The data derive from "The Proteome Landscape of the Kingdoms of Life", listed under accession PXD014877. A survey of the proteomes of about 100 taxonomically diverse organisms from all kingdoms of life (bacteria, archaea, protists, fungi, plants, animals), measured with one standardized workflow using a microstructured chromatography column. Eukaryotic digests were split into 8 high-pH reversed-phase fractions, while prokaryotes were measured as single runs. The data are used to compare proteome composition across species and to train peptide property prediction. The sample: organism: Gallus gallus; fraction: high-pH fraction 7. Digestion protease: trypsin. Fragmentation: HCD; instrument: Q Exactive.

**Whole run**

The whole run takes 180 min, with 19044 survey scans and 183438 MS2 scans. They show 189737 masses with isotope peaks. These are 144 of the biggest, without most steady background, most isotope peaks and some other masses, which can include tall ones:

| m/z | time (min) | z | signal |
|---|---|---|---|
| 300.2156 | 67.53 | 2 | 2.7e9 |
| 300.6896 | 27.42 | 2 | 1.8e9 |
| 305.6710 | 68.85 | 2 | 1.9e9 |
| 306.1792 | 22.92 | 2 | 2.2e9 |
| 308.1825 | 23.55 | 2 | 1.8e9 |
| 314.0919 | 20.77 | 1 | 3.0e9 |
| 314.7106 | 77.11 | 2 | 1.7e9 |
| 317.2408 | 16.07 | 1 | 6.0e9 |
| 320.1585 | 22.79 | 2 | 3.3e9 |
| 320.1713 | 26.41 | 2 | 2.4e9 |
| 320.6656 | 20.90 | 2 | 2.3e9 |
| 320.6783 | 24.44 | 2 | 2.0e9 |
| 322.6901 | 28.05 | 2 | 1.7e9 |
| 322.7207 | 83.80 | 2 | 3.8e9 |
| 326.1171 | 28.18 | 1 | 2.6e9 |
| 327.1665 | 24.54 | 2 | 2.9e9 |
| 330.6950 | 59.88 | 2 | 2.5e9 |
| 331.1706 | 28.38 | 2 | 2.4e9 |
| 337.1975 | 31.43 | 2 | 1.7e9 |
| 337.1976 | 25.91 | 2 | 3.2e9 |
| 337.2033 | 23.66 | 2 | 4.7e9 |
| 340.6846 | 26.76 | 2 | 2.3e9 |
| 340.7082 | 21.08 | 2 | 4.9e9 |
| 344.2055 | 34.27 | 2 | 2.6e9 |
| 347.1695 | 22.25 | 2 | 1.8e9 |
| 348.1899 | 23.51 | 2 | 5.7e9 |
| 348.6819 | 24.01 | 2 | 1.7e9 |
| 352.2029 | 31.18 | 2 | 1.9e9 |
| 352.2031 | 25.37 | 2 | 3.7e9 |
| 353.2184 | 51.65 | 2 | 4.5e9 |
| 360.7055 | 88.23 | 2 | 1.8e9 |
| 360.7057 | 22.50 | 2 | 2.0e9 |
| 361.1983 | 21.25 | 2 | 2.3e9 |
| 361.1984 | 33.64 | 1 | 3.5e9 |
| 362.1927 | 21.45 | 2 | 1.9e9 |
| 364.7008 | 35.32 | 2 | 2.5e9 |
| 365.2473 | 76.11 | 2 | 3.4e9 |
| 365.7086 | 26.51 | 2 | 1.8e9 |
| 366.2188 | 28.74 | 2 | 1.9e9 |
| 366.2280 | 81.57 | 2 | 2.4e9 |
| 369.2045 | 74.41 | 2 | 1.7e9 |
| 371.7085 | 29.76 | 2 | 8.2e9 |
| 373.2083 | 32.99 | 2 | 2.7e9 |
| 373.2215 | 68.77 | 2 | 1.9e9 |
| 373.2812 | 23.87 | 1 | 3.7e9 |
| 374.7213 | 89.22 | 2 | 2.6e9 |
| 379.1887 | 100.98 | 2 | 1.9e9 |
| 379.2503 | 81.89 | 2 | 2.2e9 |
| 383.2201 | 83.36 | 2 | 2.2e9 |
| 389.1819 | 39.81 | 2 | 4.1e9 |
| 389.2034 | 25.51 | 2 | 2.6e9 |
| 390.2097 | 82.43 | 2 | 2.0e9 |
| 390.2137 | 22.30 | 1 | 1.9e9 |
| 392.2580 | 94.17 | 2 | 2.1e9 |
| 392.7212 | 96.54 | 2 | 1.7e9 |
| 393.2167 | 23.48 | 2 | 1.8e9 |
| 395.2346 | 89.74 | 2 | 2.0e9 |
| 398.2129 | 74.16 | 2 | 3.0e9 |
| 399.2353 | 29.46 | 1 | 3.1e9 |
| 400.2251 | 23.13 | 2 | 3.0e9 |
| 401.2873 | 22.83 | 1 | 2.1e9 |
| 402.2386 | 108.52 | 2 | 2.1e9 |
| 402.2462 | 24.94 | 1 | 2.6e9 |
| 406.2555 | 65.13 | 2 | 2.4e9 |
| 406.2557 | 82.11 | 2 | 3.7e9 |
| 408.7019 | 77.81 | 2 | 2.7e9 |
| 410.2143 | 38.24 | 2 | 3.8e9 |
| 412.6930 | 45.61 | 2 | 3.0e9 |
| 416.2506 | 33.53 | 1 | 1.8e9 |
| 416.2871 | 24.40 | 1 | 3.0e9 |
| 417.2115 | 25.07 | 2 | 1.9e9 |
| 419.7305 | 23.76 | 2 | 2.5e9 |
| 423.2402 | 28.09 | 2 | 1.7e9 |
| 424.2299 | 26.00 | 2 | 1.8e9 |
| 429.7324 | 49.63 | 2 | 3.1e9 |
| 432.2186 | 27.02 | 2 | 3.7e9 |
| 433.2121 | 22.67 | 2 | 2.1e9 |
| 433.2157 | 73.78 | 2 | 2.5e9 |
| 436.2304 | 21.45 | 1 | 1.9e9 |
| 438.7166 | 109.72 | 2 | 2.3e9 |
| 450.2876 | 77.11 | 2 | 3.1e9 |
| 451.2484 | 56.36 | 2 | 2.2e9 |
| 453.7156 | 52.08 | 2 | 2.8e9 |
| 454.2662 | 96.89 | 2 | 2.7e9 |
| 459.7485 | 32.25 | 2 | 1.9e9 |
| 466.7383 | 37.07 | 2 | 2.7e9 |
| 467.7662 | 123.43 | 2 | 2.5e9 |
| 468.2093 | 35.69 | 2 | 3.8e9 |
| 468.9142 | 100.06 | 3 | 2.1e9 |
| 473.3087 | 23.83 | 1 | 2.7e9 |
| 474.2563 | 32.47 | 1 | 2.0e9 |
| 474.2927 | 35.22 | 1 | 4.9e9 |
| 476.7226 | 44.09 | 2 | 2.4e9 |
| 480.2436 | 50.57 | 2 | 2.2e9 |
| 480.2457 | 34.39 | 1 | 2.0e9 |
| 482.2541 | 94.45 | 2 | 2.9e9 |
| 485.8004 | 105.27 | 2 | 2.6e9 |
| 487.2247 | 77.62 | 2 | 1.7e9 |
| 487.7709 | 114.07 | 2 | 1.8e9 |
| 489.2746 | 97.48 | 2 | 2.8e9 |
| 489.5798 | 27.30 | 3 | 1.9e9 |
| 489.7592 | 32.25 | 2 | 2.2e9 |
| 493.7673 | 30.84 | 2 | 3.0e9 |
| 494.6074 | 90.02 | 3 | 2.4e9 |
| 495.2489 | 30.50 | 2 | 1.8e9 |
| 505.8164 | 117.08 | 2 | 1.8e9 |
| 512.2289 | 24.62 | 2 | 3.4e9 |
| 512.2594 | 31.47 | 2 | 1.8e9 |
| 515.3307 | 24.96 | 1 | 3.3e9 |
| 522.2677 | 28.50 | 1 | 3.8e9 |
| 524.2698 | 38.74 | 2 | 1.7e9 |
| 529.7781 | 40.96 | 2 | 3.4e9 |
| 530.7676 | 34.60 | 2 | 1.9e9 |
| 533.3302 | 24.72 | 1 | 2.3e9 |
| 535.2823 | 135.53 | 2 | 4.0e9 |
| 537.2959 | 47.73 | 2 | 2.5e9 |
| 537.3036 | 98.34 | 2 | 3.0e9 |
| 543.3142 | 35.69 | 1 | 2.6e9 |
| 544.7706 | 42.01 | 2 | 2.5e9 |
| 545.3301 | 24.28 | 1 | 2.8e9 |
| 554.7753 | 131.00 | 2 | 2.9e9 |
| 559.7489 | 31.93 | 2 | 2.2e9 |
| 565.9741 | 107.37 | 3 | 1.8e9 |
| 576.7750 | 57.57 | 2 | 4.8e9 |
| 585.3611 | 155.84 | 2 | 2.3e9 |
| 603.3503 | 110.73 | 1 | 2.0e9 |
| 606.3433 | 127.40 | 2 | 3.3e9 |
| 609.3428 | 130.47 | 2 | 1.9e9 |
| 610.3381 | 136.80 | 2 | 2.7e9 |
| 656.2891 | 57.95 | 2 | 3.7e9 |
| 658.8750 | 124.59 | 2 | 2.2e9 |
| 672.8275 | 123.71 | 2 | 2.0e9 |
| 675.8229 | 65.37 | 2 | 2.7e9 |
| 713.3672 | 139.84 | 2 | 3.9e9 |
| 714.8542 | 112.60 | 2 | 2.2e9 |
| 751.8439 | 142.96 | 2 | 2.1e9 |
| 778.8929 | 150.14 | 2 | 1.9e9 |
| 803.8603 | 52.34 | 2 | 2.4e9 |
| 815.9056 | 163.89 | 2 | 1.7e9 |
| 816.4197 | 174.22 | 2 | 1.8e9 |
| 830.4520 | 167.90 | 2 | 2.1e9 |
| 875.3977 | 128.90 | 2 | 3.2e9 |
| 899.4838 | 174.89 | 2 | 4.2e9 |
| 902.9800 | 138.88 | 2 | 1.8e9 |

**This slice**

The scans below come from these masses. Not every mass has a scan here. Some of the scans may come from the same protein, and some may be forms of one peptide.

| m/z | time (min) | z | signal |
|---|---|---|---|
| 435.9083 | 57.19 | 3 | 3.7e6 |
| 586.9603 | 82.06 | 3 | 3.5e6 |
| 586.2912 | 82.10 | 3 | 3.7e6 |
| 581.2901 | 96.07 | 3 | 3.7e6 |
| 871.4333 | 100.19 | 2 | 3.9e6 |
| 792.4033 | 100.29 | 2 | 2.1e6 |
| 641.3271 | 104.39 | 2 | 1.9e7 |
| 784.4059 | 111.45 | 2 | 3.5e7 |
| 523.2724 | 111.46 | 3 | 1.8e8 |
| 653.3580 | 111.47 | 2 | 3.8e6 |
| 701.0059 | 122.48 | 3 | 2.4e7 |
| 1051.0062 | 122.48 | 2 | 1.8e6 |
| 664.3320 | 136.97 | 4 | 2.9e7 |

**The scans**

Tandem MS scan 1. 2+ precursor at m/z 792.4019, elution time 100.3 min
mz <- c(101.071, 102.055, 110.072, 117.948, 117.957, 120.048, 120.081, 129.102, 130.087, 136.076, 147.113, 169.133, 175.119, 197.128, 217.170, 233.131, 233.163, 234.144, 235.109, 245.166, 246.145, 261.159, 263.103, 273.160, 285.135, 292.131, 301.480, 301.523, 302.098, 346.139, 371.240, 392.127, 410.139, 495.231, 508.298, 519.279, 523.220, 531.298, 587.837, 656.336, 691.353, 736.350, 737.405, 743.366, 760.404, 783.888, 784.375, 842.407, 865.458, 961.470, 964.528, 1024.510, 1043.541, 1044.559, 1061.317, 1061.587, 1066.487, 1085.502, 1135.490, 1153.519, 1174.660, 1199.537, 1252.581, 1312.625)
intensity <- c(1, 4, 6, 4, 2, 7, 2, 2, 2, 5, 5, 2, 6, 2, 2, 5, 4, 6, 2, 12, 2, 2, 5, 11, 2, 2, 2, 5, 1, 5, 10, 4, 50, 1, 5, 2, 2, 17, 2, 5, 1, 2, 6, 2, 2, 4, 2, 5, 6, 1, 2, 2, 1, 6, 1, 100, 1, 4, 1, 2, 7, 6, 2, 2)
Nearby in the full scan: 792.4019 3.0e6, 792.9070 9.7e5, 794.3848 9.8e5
Proposed sequence: DFM(+15.99)IPVQTQHPVR [99%]
Fragment ions:
175.119,y1
371.240,y3
508.298,y4
737.405,y6
865.458,y7
964.528,y8
1061.587,y9
531.298,y9^2+
1174.660,y10
587.837,y10^2+
263.103,b2
410.139,b3
523.220,b4
1044.559,y9-NH3
346.139,b3-CH4SO
392.127,b3-H2O
235.109,a2
760.404,precursor-CH4SO^2+
783.888,precursor-NH3^2+
169.133,PV-CO internal
197.128,PV internal
495.231,QTQH internal
691.353,PVQTQH internal
101.071,imm Q
110.072,imm H
120.081,imm F

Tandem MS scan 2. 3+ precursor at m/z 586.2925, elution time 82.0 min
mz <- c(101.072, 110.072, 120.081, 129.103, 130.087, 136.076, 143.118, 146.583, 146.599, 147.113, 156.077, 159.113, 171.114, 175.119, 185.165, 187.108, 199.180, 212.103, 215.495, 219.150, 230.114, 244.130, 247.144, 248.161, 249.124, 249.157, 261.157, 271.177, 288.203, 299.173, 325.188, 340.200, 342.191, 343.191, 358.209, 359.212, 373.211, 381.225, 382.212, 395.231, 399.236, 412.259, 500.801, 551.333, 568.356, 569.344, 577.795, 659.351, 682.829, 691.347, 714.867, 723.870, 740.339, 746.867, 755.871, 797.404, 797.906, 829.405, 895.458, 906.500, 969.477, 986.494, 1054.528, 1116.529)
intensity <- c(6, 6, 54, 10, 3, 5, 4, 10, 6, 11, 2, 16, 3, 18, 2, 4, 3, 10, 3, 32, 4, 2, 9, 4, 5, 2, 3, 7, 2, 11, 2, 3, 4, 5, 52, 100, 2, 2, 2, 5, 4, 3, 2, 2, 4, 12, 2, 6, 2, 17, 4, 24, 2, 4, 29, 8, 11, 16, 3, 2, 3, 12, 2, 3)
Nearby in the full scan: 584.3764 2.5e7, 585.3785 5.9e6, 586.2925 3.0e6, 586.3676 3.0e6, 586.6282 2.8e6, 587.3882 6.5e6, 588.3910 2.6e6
Proposed sequence: VFEGNRPTNSIM(+15.99)FTK [99%]
Fragment ions:
147.113,y1
248.161,y2
395.231,y3
1054.528,y9
691.347,y12^2+
755.871,y13^2+
829.405,y14^2+
247.144,b2
129.103,y1-H2O
130.087,y1-NH3
659.351,y12-CH4SO^2+
723.870,y13-CH4SO^2+
746.867,y13-H2O^2+
797.404,y14-CH4SO^2+
219.150,a2
120.081,imm F
797.906,y14-CH4SO^2+ M+1

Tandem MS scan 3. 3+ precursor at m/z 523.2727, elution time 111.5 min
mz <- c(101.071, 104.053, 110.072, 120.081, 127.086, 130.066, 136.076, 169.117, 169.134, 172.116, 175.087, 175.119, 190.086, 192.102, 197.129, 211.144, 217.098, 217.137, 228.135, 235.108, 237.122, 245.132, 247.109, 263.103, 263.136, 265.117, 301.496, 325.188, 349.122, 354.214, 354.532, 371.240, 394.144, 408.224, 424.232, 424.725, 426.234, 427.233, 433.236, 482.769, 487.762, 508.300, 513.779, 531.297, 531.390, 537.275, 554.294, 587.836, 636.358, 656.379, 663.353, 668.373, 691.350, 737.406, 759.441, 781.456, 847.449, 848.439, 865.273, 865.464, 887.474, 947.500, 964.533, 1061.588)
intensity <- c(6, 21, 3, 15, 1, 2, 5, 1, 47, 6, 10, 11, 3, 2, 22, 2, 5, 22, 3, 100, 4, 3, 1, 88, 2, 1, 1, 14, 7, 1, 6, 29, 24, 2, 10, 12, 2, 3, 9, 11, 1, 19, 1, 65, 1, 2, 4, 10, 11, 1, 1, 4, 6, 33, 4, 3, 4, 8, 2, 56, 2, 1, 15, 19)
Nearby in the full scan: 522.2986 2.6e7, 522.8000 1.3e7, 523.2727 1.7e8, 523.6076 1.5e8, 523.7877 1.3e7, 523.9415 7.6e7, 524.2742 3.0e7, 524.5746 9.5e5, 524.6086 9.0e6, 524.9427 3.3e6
Against scan 1, the neutral mass is about 15.99 Da lighter. Shared peaks include scan 1's y3, y4, y6, y7, y8, y9, y9^2+ and y10^2+. Moved by the same mass: that scan's b3 to 394.144.
Proposed sequence: DFMIPVQTQHPVR [99%]
Fragment ions:
175.119,y1
371.240,y3
508.300,y4
636.358,y5
737.406,y6
865.464,y7
433.236,y7^2+
964.533,y8
482.769,y8^2+
1061.588,y9
531.297,y9^2+
587.836,y10^2+
263.103,b2
394.144,b3
354.214,y3-NH3
847.449,y7-H2O
848.439,y7-NH3
424.232,y7-H2O^2+
424.725,y7-NH3^2+
947.500,y8-NH3
235.108,a2
169.134,PV-CO internal
197.129,PV internal
211.144,IP internal
217.137,MI-CO internal
228.135,VQ internal
245.132,MI internal
325.188,PVQ internal
426.234,PVQT internal
554.294,PVQTQ internal
691.350,PVQTQH internal
101.071,imm Q
104.053,imm M
110.072,imm H
120.081,imm F

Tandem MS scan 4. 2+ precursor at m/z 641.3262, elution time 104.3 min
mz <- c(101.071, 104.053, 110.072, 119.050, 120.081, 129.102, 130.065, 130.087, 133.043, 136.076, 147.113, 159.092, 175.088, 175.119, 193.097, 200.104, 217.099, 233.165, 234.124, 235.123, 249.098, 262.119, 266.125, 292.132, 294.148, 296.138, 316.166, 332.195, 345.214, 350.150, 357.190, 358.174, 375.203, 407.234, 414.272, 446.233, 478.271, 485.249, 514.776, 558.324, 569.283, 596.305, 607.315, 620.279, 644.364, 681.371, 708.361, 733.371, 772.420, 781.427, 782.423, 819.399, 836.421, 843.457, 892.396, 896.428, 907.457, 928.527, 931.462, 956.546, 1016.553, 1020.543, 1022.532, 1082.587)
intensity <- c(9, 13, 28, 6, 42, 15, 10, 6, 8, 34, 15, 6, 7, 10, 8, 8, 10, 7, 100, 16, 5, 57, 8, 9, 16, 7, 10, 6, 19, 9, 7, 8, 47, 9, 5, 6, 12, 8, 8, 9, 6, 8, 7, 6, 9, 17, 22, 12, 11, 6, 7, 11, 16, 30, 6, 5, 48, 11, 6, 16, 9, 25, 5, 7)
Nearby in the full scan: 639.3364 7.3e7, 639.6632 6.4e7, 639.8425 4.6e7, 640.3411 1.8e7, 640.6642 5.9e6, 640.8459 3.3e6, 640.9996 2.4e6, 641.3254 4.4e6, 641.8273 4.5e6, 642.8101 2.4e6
Proposed sequence: NFLAQTEALM(+15.99)K [99%]
Fragment ions:
147.113,y1
294.148,y2
407.234,y3
478.271,y4
607.315,y5
708.361,y6
836.421,y7
907.457,y8
1020.543,y9
262.119,b2
375.203,b3
129.102,y1-H2O
130.087,y1-NH3
414.272,y4-CH4SO
644.364,y6-CH4SO
772.420,y7-CH4SO
819.399,y7-NH3
843.457,y8-CH4SO
956.546,y9-CH4SO
357.190,b3-H2O
358.174,b3-NH3
234.124,a2
200.104,AQ internal
332.195,FLA internal
101.071,imm Q
104.053,imm M
120.081,imm F

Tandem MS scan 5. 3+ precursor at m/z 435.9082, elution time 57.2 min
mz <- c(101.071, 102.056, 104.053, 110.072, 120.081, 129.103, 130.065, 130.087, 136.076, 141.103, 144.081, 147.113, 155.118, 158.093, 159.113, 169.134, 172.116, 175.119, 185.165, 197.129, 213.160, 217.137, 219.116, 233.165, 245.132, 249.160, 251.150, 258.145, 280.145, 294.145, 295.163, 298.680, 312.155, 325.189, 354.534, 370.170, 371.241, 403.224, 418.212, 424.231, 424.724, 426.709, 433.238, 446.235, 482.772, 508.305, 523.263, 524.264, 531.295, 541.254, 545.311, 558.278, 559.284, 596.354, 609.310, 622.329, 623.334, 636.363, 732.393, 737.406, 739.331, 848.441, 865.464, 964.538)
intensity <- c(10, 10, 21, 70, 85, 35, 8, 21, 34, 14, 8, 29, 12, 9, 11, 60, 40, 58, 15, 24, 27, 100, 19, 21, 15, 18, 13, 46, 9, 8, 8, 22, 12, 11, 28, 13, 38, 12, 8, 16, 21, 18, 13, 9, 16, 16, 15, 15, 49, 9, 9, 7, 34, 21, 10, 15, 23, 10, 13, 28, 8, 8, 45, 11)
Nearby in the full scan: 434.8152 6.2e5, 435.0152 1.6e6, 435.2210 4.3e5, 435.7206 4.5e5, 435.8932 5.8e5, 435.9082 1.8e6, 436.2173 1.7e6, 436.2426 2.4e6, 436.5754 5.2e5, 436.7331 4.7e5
Relative to scan 3, the neutral mass is about 262.09 Da lighter. Shared peaks include scan 3's y4, y5, y6, y7, y7^2+, y8, y8^2+ and y9^2+.
Proposed sequence: MIPVQTQHPVR [99%]
Fragment ions:
175.119,y1
371.241,y3
508.305,y4
636.363,y5
737.406,y6
865.464,y7
433.238,y7^2+
964.538,y8
482.772,y8^2+
531.295,y9^2+
354.534,y9^3+
245.132,b2
158.093,y1-NH3
848.441,y7-NH3
424.231,y7-H2O^2+
424.724,y7-NH3^2+
217.137,a2
325.189,PVQ internal
101.071,imm Q
104.053,imm M
110.072,imm H

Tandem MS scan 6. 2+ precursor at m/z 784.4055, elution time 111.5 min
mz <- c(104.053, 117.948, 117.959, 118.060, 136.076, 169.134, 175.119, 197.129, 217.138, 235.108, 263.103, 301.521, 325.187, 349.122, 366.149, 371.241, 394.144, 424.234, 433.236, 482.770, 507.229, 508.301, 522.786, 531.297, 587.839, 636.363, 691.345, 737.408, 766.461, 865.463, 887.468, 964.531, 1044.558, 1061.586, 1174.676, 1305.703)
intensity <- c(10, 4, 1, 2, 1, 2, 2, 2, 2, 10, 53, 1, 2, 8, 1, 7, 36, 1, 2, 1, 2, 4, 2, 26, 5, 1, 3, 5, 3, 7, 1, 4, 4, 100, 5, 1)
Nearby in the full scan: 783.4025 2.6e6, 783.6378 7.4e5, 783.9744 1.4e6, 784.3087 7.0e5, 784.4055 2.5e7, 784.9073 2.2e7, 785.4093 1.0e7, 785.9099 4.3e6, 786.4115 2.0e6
Same neutral mass as scan 3, at another charge and at about the same time. The peaks in common include scan 3's y6, y7, y7^2+, y8, y8^2+, y9, y9^2+ and y10^2+.
Proposed sequence: DFMIPVQTQHPVR [99%]
Fragment ions:
175.119,y1
371.241,y3
508.301,y4
636.363,y5
737.408,y6
865.463,y7
433.236,y7^2+
964.531,y8
482.770,y8^2+
1061.586,y9
531.297,y9^2+
1174.676,y10
587.839,y10^2+
1305.703,y11
263.103,b2
394.144,b3
507.229,b4
424.234,y7-H2O^2+
1044.558,y9-NH3
522.786,y9-NH3^2+
235.108,a2
366.149,a3
169.134,PV-CO internal
197.129,PV internal
325.187,PVQ internal
104.053,imm M

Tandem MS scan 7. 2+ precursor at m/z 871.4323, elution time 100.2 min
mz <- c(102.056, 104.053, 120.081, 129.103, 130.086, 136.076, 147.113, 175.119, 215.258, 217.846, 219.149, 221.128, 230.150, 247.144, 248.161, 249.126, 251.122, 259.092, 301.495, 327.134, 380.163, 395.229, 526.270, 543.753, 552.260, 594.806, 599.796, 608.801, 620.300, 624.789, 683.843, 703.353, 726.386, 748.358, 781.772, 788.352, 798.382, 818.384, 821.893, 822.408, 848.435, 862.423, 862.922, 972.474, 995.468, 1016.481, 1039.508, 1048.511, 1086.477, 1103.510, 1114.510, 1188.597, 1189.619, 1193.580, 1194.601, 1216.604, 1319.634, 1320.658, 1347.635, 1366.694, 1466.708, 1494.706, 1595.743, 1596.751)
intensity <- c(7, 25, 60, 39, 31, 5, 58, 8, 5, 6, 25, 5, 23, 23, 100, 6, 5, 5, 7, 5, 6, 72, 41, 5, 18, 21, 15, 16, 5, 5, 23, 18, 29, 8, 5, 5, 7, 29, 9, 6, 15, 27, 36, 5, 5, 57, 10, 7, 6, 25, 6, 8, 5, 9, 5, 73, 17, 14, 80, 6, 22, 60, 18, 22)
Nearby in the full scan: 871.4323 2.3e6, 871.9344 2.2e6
Relative to scan 2, this peptide measures about 15.01 Da lighter. The peaks in common include that scan's b2, y1, y2 and y3. Shifted by that mass, divided by the ion's charge: scan 2's y9 to 1039.508, y12^2+ to 683.843, y13^2+ to 748.358, y14^2+ to 821.893.
Proposed sequence: VFEGNRPTN(+0.98)SIMFTK [95%]
Fragment ions:
147.113,y1
248.161,y2
395.229,y3
526.270,y4
726.386,y6
1039.508,y9
683.843,y12^2+
748.358,y13^2+
821.893,y14^2+
247.144,b2
703.353,b6
1016.481,b9
1103.510,b10
552.260,b10^2+
1216.604,b11
608.801,b11^2+
1347.635,b12
1494.706,b13
1595.743,b14
798.382,b14^2+
129.103,y1-H2O
130.086,y1-NH3
230.150,y2-H2O
1086.477,b10-NH3
543.753,b10-NH3^2+
599.796,b11-H2O^2+
219.149,a2
1188.597,a11
1319.634,a12
1466.708,a13
862.423,precursor-H2O^2+
862.922,precursor-NH3^2+
380.163,MFT internal
102.056,imm E
104.053,imm M
120.081,imm F
1596.751,b14 M+1

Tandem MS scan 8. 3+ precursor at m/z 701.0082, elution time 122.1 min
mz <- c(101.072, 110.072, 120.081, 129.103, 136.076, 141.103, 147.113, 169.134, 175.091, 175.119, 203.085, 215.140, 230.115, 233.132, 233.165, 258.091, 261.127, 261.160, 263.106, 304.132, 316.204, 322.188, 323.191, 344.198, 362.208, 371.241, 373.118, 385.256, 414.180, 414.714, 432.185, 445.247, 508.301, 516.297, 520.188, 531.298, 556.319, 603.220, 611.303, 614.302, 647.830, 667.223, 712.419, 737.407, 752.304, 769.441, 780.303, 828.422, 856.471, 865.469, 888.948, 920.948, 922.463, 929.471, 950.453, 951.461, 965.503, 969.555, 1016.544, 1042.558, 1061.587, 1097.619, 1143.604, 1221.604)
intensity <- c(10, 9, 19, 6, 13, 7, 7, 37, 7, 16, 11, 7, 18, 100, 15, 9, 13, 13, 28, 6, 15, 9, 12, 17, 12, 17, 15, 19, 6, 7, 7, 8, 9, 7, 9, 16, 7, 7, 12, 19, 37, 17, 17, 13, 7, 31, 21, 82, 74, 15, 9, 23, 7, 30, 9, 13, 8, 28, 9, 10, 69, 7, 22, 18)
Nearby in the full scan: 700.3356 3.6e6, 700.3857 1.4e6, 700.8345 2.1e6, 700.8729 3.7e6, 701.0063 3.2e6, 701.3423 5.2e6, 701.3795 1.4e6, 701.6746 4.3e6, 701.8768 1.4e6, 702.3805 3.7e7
Against scan 1, this peptide measures about 517.21 Da heavier. Shared peaks include that scan's y1, y3, y4, y6, y7, y9 and y9^2+. Moved by the same mass: that scan's b2 to 780.303 (b6 here).
Proposed sequence: M(+15.99)IPC(+57.02)DFM(+15.99)IPVQTQHPVR [99%]
Fragment ions:
175.119,y1
371.241,y3
508.301,y4
737.407,y6
865.469,y7
1061.587,y9
531.298,y9^2+
920.948,y15^2+
614.302,y15^3+
261.127,b2
780.303,b6
888.948,y15-CH4SO^2+
233.132,a2
373.118,PC(+57.02)D internal
520.188,PC(+57.02)DF internal
667.223,PC(+57.02)DFM(+15.99) internal
101.072,imm Q
110.072,imm H
120.081,imm F
Apparently also in the isolation window: MATQLSGPVMPIR (2+, m/z 700.88): b2 203.085, b3 304.132, y3 385.256, y4 516.297, y6 712.419, y7 769.441, y8 856.471, y9 969.555, y10 1097.619

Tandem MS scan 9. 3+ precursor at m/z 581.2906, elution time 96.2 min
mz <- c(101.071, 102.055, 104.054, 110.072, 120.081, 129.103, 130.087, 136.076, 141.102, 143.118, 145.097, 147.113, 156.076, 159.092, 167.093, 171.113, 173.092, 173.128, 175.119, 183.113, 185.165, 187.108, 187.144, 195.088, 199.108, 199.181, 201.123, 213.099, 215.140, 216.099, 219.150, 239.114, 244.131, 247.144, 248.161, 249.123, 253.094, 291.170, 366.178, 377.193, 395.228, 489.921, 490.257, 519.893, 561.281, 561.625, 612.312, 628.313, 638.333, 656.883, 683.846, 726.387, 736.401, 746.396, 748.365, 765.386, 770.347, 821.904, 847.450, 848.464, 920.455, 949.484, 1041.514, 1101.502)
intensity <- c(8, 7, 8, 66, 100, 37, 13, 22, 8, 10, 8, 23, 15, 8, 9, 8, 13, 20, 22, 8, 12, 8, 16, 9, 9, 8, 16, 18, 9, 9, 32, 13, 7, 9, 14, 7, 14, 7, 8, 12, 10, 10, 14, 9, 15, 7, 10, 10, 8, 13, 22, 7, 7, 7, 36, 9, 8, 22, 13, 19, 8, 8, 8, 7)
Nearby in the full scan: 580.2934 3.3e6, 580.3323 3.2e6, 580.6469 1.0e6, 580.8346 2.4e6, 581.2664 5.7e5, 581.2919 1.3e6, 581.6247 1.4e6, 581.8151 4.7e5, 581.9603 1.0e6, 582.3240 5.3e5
Same neutral mass as scan 7, at another charge, but 4 min earlier. The peaks in common include that scan's b2, y1, y2, y3, y6, y12^2+, y13^2+ and y14^2+.
Proposed sequence: VFEGNRPTN(+0.98)SIMFTK [55%]; VFEGN(+0.98)RPTNSIMFTK [40%]
Fragment ions under the best match:
147.113,y1
248.161,y2
395.228,y3
726.387,y6
683.846,y12^2+
748.365,y13^2+
821.904,y14^2+
247.144,b2
129.103,y1-H2O
130.087,y1-NH3
219.150,a2
102.055,imm E
104.054,imm M
120.081,imm F

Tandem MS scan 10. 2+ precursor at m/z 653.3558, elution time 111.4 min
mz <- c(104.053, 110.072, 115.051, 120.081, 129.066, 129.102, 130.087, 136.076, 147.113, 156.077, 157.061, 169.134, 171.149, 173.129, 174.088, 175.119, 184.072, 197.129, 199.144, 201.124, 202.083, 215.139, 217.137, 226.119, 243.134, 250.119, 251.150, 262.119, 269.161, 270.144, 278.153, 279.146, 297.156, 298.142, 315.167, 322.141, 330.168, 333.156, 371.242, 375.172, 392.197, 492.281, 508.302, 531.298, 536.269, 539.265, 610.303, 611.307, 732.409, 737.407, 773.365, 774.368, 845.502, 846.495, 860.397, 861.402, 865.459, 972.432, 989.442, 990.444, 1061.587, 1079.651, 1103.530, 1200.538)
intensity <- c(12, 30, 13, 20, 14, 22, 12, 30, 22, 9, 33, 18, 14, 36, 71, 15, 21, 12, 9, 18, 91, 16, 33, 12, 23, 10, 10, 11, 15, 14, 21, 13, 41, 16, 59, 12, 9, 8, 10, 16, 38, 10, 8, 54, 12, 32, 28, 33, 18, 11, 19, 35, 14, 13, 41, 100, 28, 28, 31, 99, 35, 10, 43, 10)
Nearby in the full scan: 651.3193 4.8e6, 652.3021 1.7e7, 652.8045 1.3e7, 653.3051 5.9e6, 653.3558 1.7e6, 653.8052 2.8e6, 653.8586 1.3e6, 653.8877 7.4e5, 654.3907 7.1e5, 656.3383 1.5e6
The same neutral mass as scan 5, in a different charge state, but 54 min later. Shared peaks include scan 5's y1, y3, y4, y6, y7 and y9^2+.
Proposed sequence: MIPVQTQHPVR [75%]
Fragment ions:
175.119,y1
371.242,y3
508.302,y4
737.407,y6
865.459,y7
1061.587,y9
531.298,y9^2+
217.137,a2
104.053,imm M
110.072,imm H

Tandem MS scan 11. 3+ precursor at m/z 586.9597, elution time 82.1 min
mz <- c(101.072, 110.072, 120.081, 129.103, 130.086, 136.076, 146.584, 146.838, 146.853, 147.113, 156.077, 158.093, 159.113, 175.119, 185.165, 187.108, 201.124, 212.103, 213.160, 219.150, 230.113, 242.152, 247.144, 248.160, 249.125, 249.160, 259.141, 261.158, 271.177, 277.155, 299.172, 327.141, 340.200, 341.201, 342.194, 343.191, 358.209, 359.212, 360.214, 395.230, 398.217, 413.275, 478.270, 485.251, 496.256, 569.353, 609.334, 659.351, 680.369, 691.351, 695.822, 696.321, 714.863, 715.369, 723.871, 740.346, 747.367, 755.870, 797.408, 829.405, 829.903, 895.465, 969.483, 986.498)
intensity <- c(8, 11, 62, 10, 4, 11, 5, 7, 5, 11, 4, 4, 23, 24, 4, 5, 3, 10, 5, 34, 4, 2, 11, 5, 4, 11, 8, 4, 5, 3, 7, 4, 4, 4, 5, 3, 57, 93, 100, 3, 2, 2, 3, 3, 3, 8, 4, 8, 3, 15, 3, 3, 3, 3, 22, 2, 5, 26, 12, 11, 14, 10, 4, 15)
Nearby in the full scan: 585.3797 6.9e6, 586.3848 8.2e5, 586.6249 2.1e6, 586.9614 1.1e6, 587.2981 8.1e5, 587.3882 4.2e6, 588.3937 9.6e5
Proposed sequence: VFEGNRPTNSIM(+15.99)FTK as its M+2 isotope [75%]
Fragment ions:
147.113,y1
248.160,y2
395.230,y3
691.351,y12^2+
755.870,y13^2+
829.405,y14^2+
247.144,b2
129.103,y1-H2O
130.086,y1-NH3
478.270,y4-CH4SO
659.351,y12-CH4SO^2+
723.871,y13-CH4SO^2+
797.408,y14-CH4SO^2+
219.150,a2
120.081,imm F
829.903,y14^2+ M+1

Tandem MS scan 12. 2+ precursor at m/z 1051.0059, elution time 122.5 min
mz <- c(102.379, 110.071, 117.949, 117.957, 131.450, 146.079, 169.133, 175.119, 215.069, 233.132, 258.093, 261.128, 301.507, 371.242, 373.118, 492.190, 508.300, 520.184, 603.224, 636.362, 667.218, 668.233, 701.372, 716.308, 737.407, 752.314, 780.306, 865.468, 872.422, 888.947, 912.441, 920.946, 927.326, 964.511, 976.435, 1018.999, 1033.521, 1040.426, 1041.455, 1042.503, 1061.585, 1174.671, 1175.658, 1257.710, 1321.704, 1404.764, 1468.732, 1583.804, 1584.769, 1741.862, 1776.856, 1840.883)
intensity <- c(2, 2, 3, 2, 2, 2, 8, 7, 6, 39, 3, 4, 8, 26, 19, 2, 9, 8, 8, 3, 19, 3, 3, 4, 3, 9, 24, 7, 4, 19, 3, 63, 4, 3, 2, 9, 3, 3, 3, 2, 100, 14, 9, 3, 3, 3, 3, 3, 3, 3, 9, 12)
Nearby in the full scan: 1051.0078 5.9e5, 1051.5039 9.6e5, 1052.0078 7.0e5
The same neutral mass as scan 8, in a different charge state and at about the same time. The peaks in common include scan 8's b6, y1, y3, y4, y6, y7, y9 and y15^2+.
Proposed sequence: M(+15.99)IPC(+57.02)DFM(+15.99)IPVQTQHPVR [99%]
Fragment ions:
175.119,y1
371.242,y3
508.300,y4
636.362,y5
737.407,y6
865.468,y7
1061.585,y9
1174.671,y10
1321.704,y11
1583.804,y13
872.422,y14^2+
1840.883,y15
920.946,y15^2+
261.128,b2
780.306,b6
1040.426,b8
1257.710,y11-CH4SO
888.947,y15-CH4SO^2+
912.441,y15-NH3^2+
716.308,b6-CH4SO
976.435,b8-CH4SO
233.132,a2
752.314,a6
1042.503,precursor-NH3^2+
258.093,PC(+57.02) internal
373.118,PC(+57.02)D internal
520.184,PC(+57.02)DF internal
667.218,PC(+57.02)DFM(+15.99) internal
110.071,imm H

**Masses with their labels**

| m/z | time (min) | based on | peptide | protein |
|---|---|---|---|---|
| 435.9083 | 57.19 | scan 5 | MIPVQTQHPVR | Glucose-6-phosphate isomerase (Q5ZMU3) |
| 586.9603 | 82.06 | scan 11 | VFEGNRPTNSIM(+15.99)FTK as its M+2 isotope (uncertain) | Glucose-6-phosphate isomerase (Q5ZMU3), if the peptide is right |
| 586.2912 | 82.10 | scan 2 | VFEGNRPTNSIM(+15.99)FTK | Glucose-6-phosphate isomerase (Q5ZMU3) |
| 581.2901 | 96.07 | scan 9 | VFEGNRPTN(+0.98)SIMFTK (site uncertain) | Glucose-6-phosphate isomerase (Q5ZMU3) |
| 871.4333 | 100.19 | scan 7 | VFEGNRPTN(+0.98)SIMFTK | Glucose-6-phosphate isomerase (Q5ZMU3) |
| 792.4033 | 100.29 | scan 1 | DFM(+15.99)IPVQTQHPVR | Glucose-6-phosphate isomerase (Q5ZMU3) |
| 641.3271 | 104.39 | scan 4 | NFLAQTEALM(+15.99)K | Glucose-6-phosphate isomerase (Q5ZMU3) |
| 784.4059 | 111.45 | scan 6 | DFMIPVQTQHPVR | Glucose-6-phosphate isomerase (Q5ZMU3) |
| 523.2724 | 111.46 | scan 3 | DFMIPVQTQHPVR | Glucose-6-phosphate isomerase (Q5ZMU3) |
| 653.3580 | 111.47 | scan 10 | MIPVQTQHPVR (uncertain) | Glucose-6-phosphate isomerase (Q5ZMU3), if the peptide is right |
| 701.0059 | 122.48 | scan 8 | M(+15.99)IPC(+57.02)DFM(+15.99)IPVQTQHPVR | Glucose-6-phosphate isomerase (Q5ZMU3) |
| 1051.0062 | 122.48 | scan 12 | M(+15.99)IPC(+57.02)DFM(+15.99)IPVQTQHPVR | Glucose-6-phosphate isomerase (Q5ZMU3) |
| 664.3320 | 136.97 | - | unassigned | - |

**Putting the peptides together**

- Scans 1, 2, 3, 4, 5, 6, 7, 8, 9 and 12: 5 peptides of Glucose-6-phosphate isomerase (RCJMB04_1c14, Q5ZMU3). These scans cover residues 400-416, 427-437 and 466-480 of its 553 residues. Scans 10 and 11 may belong here too.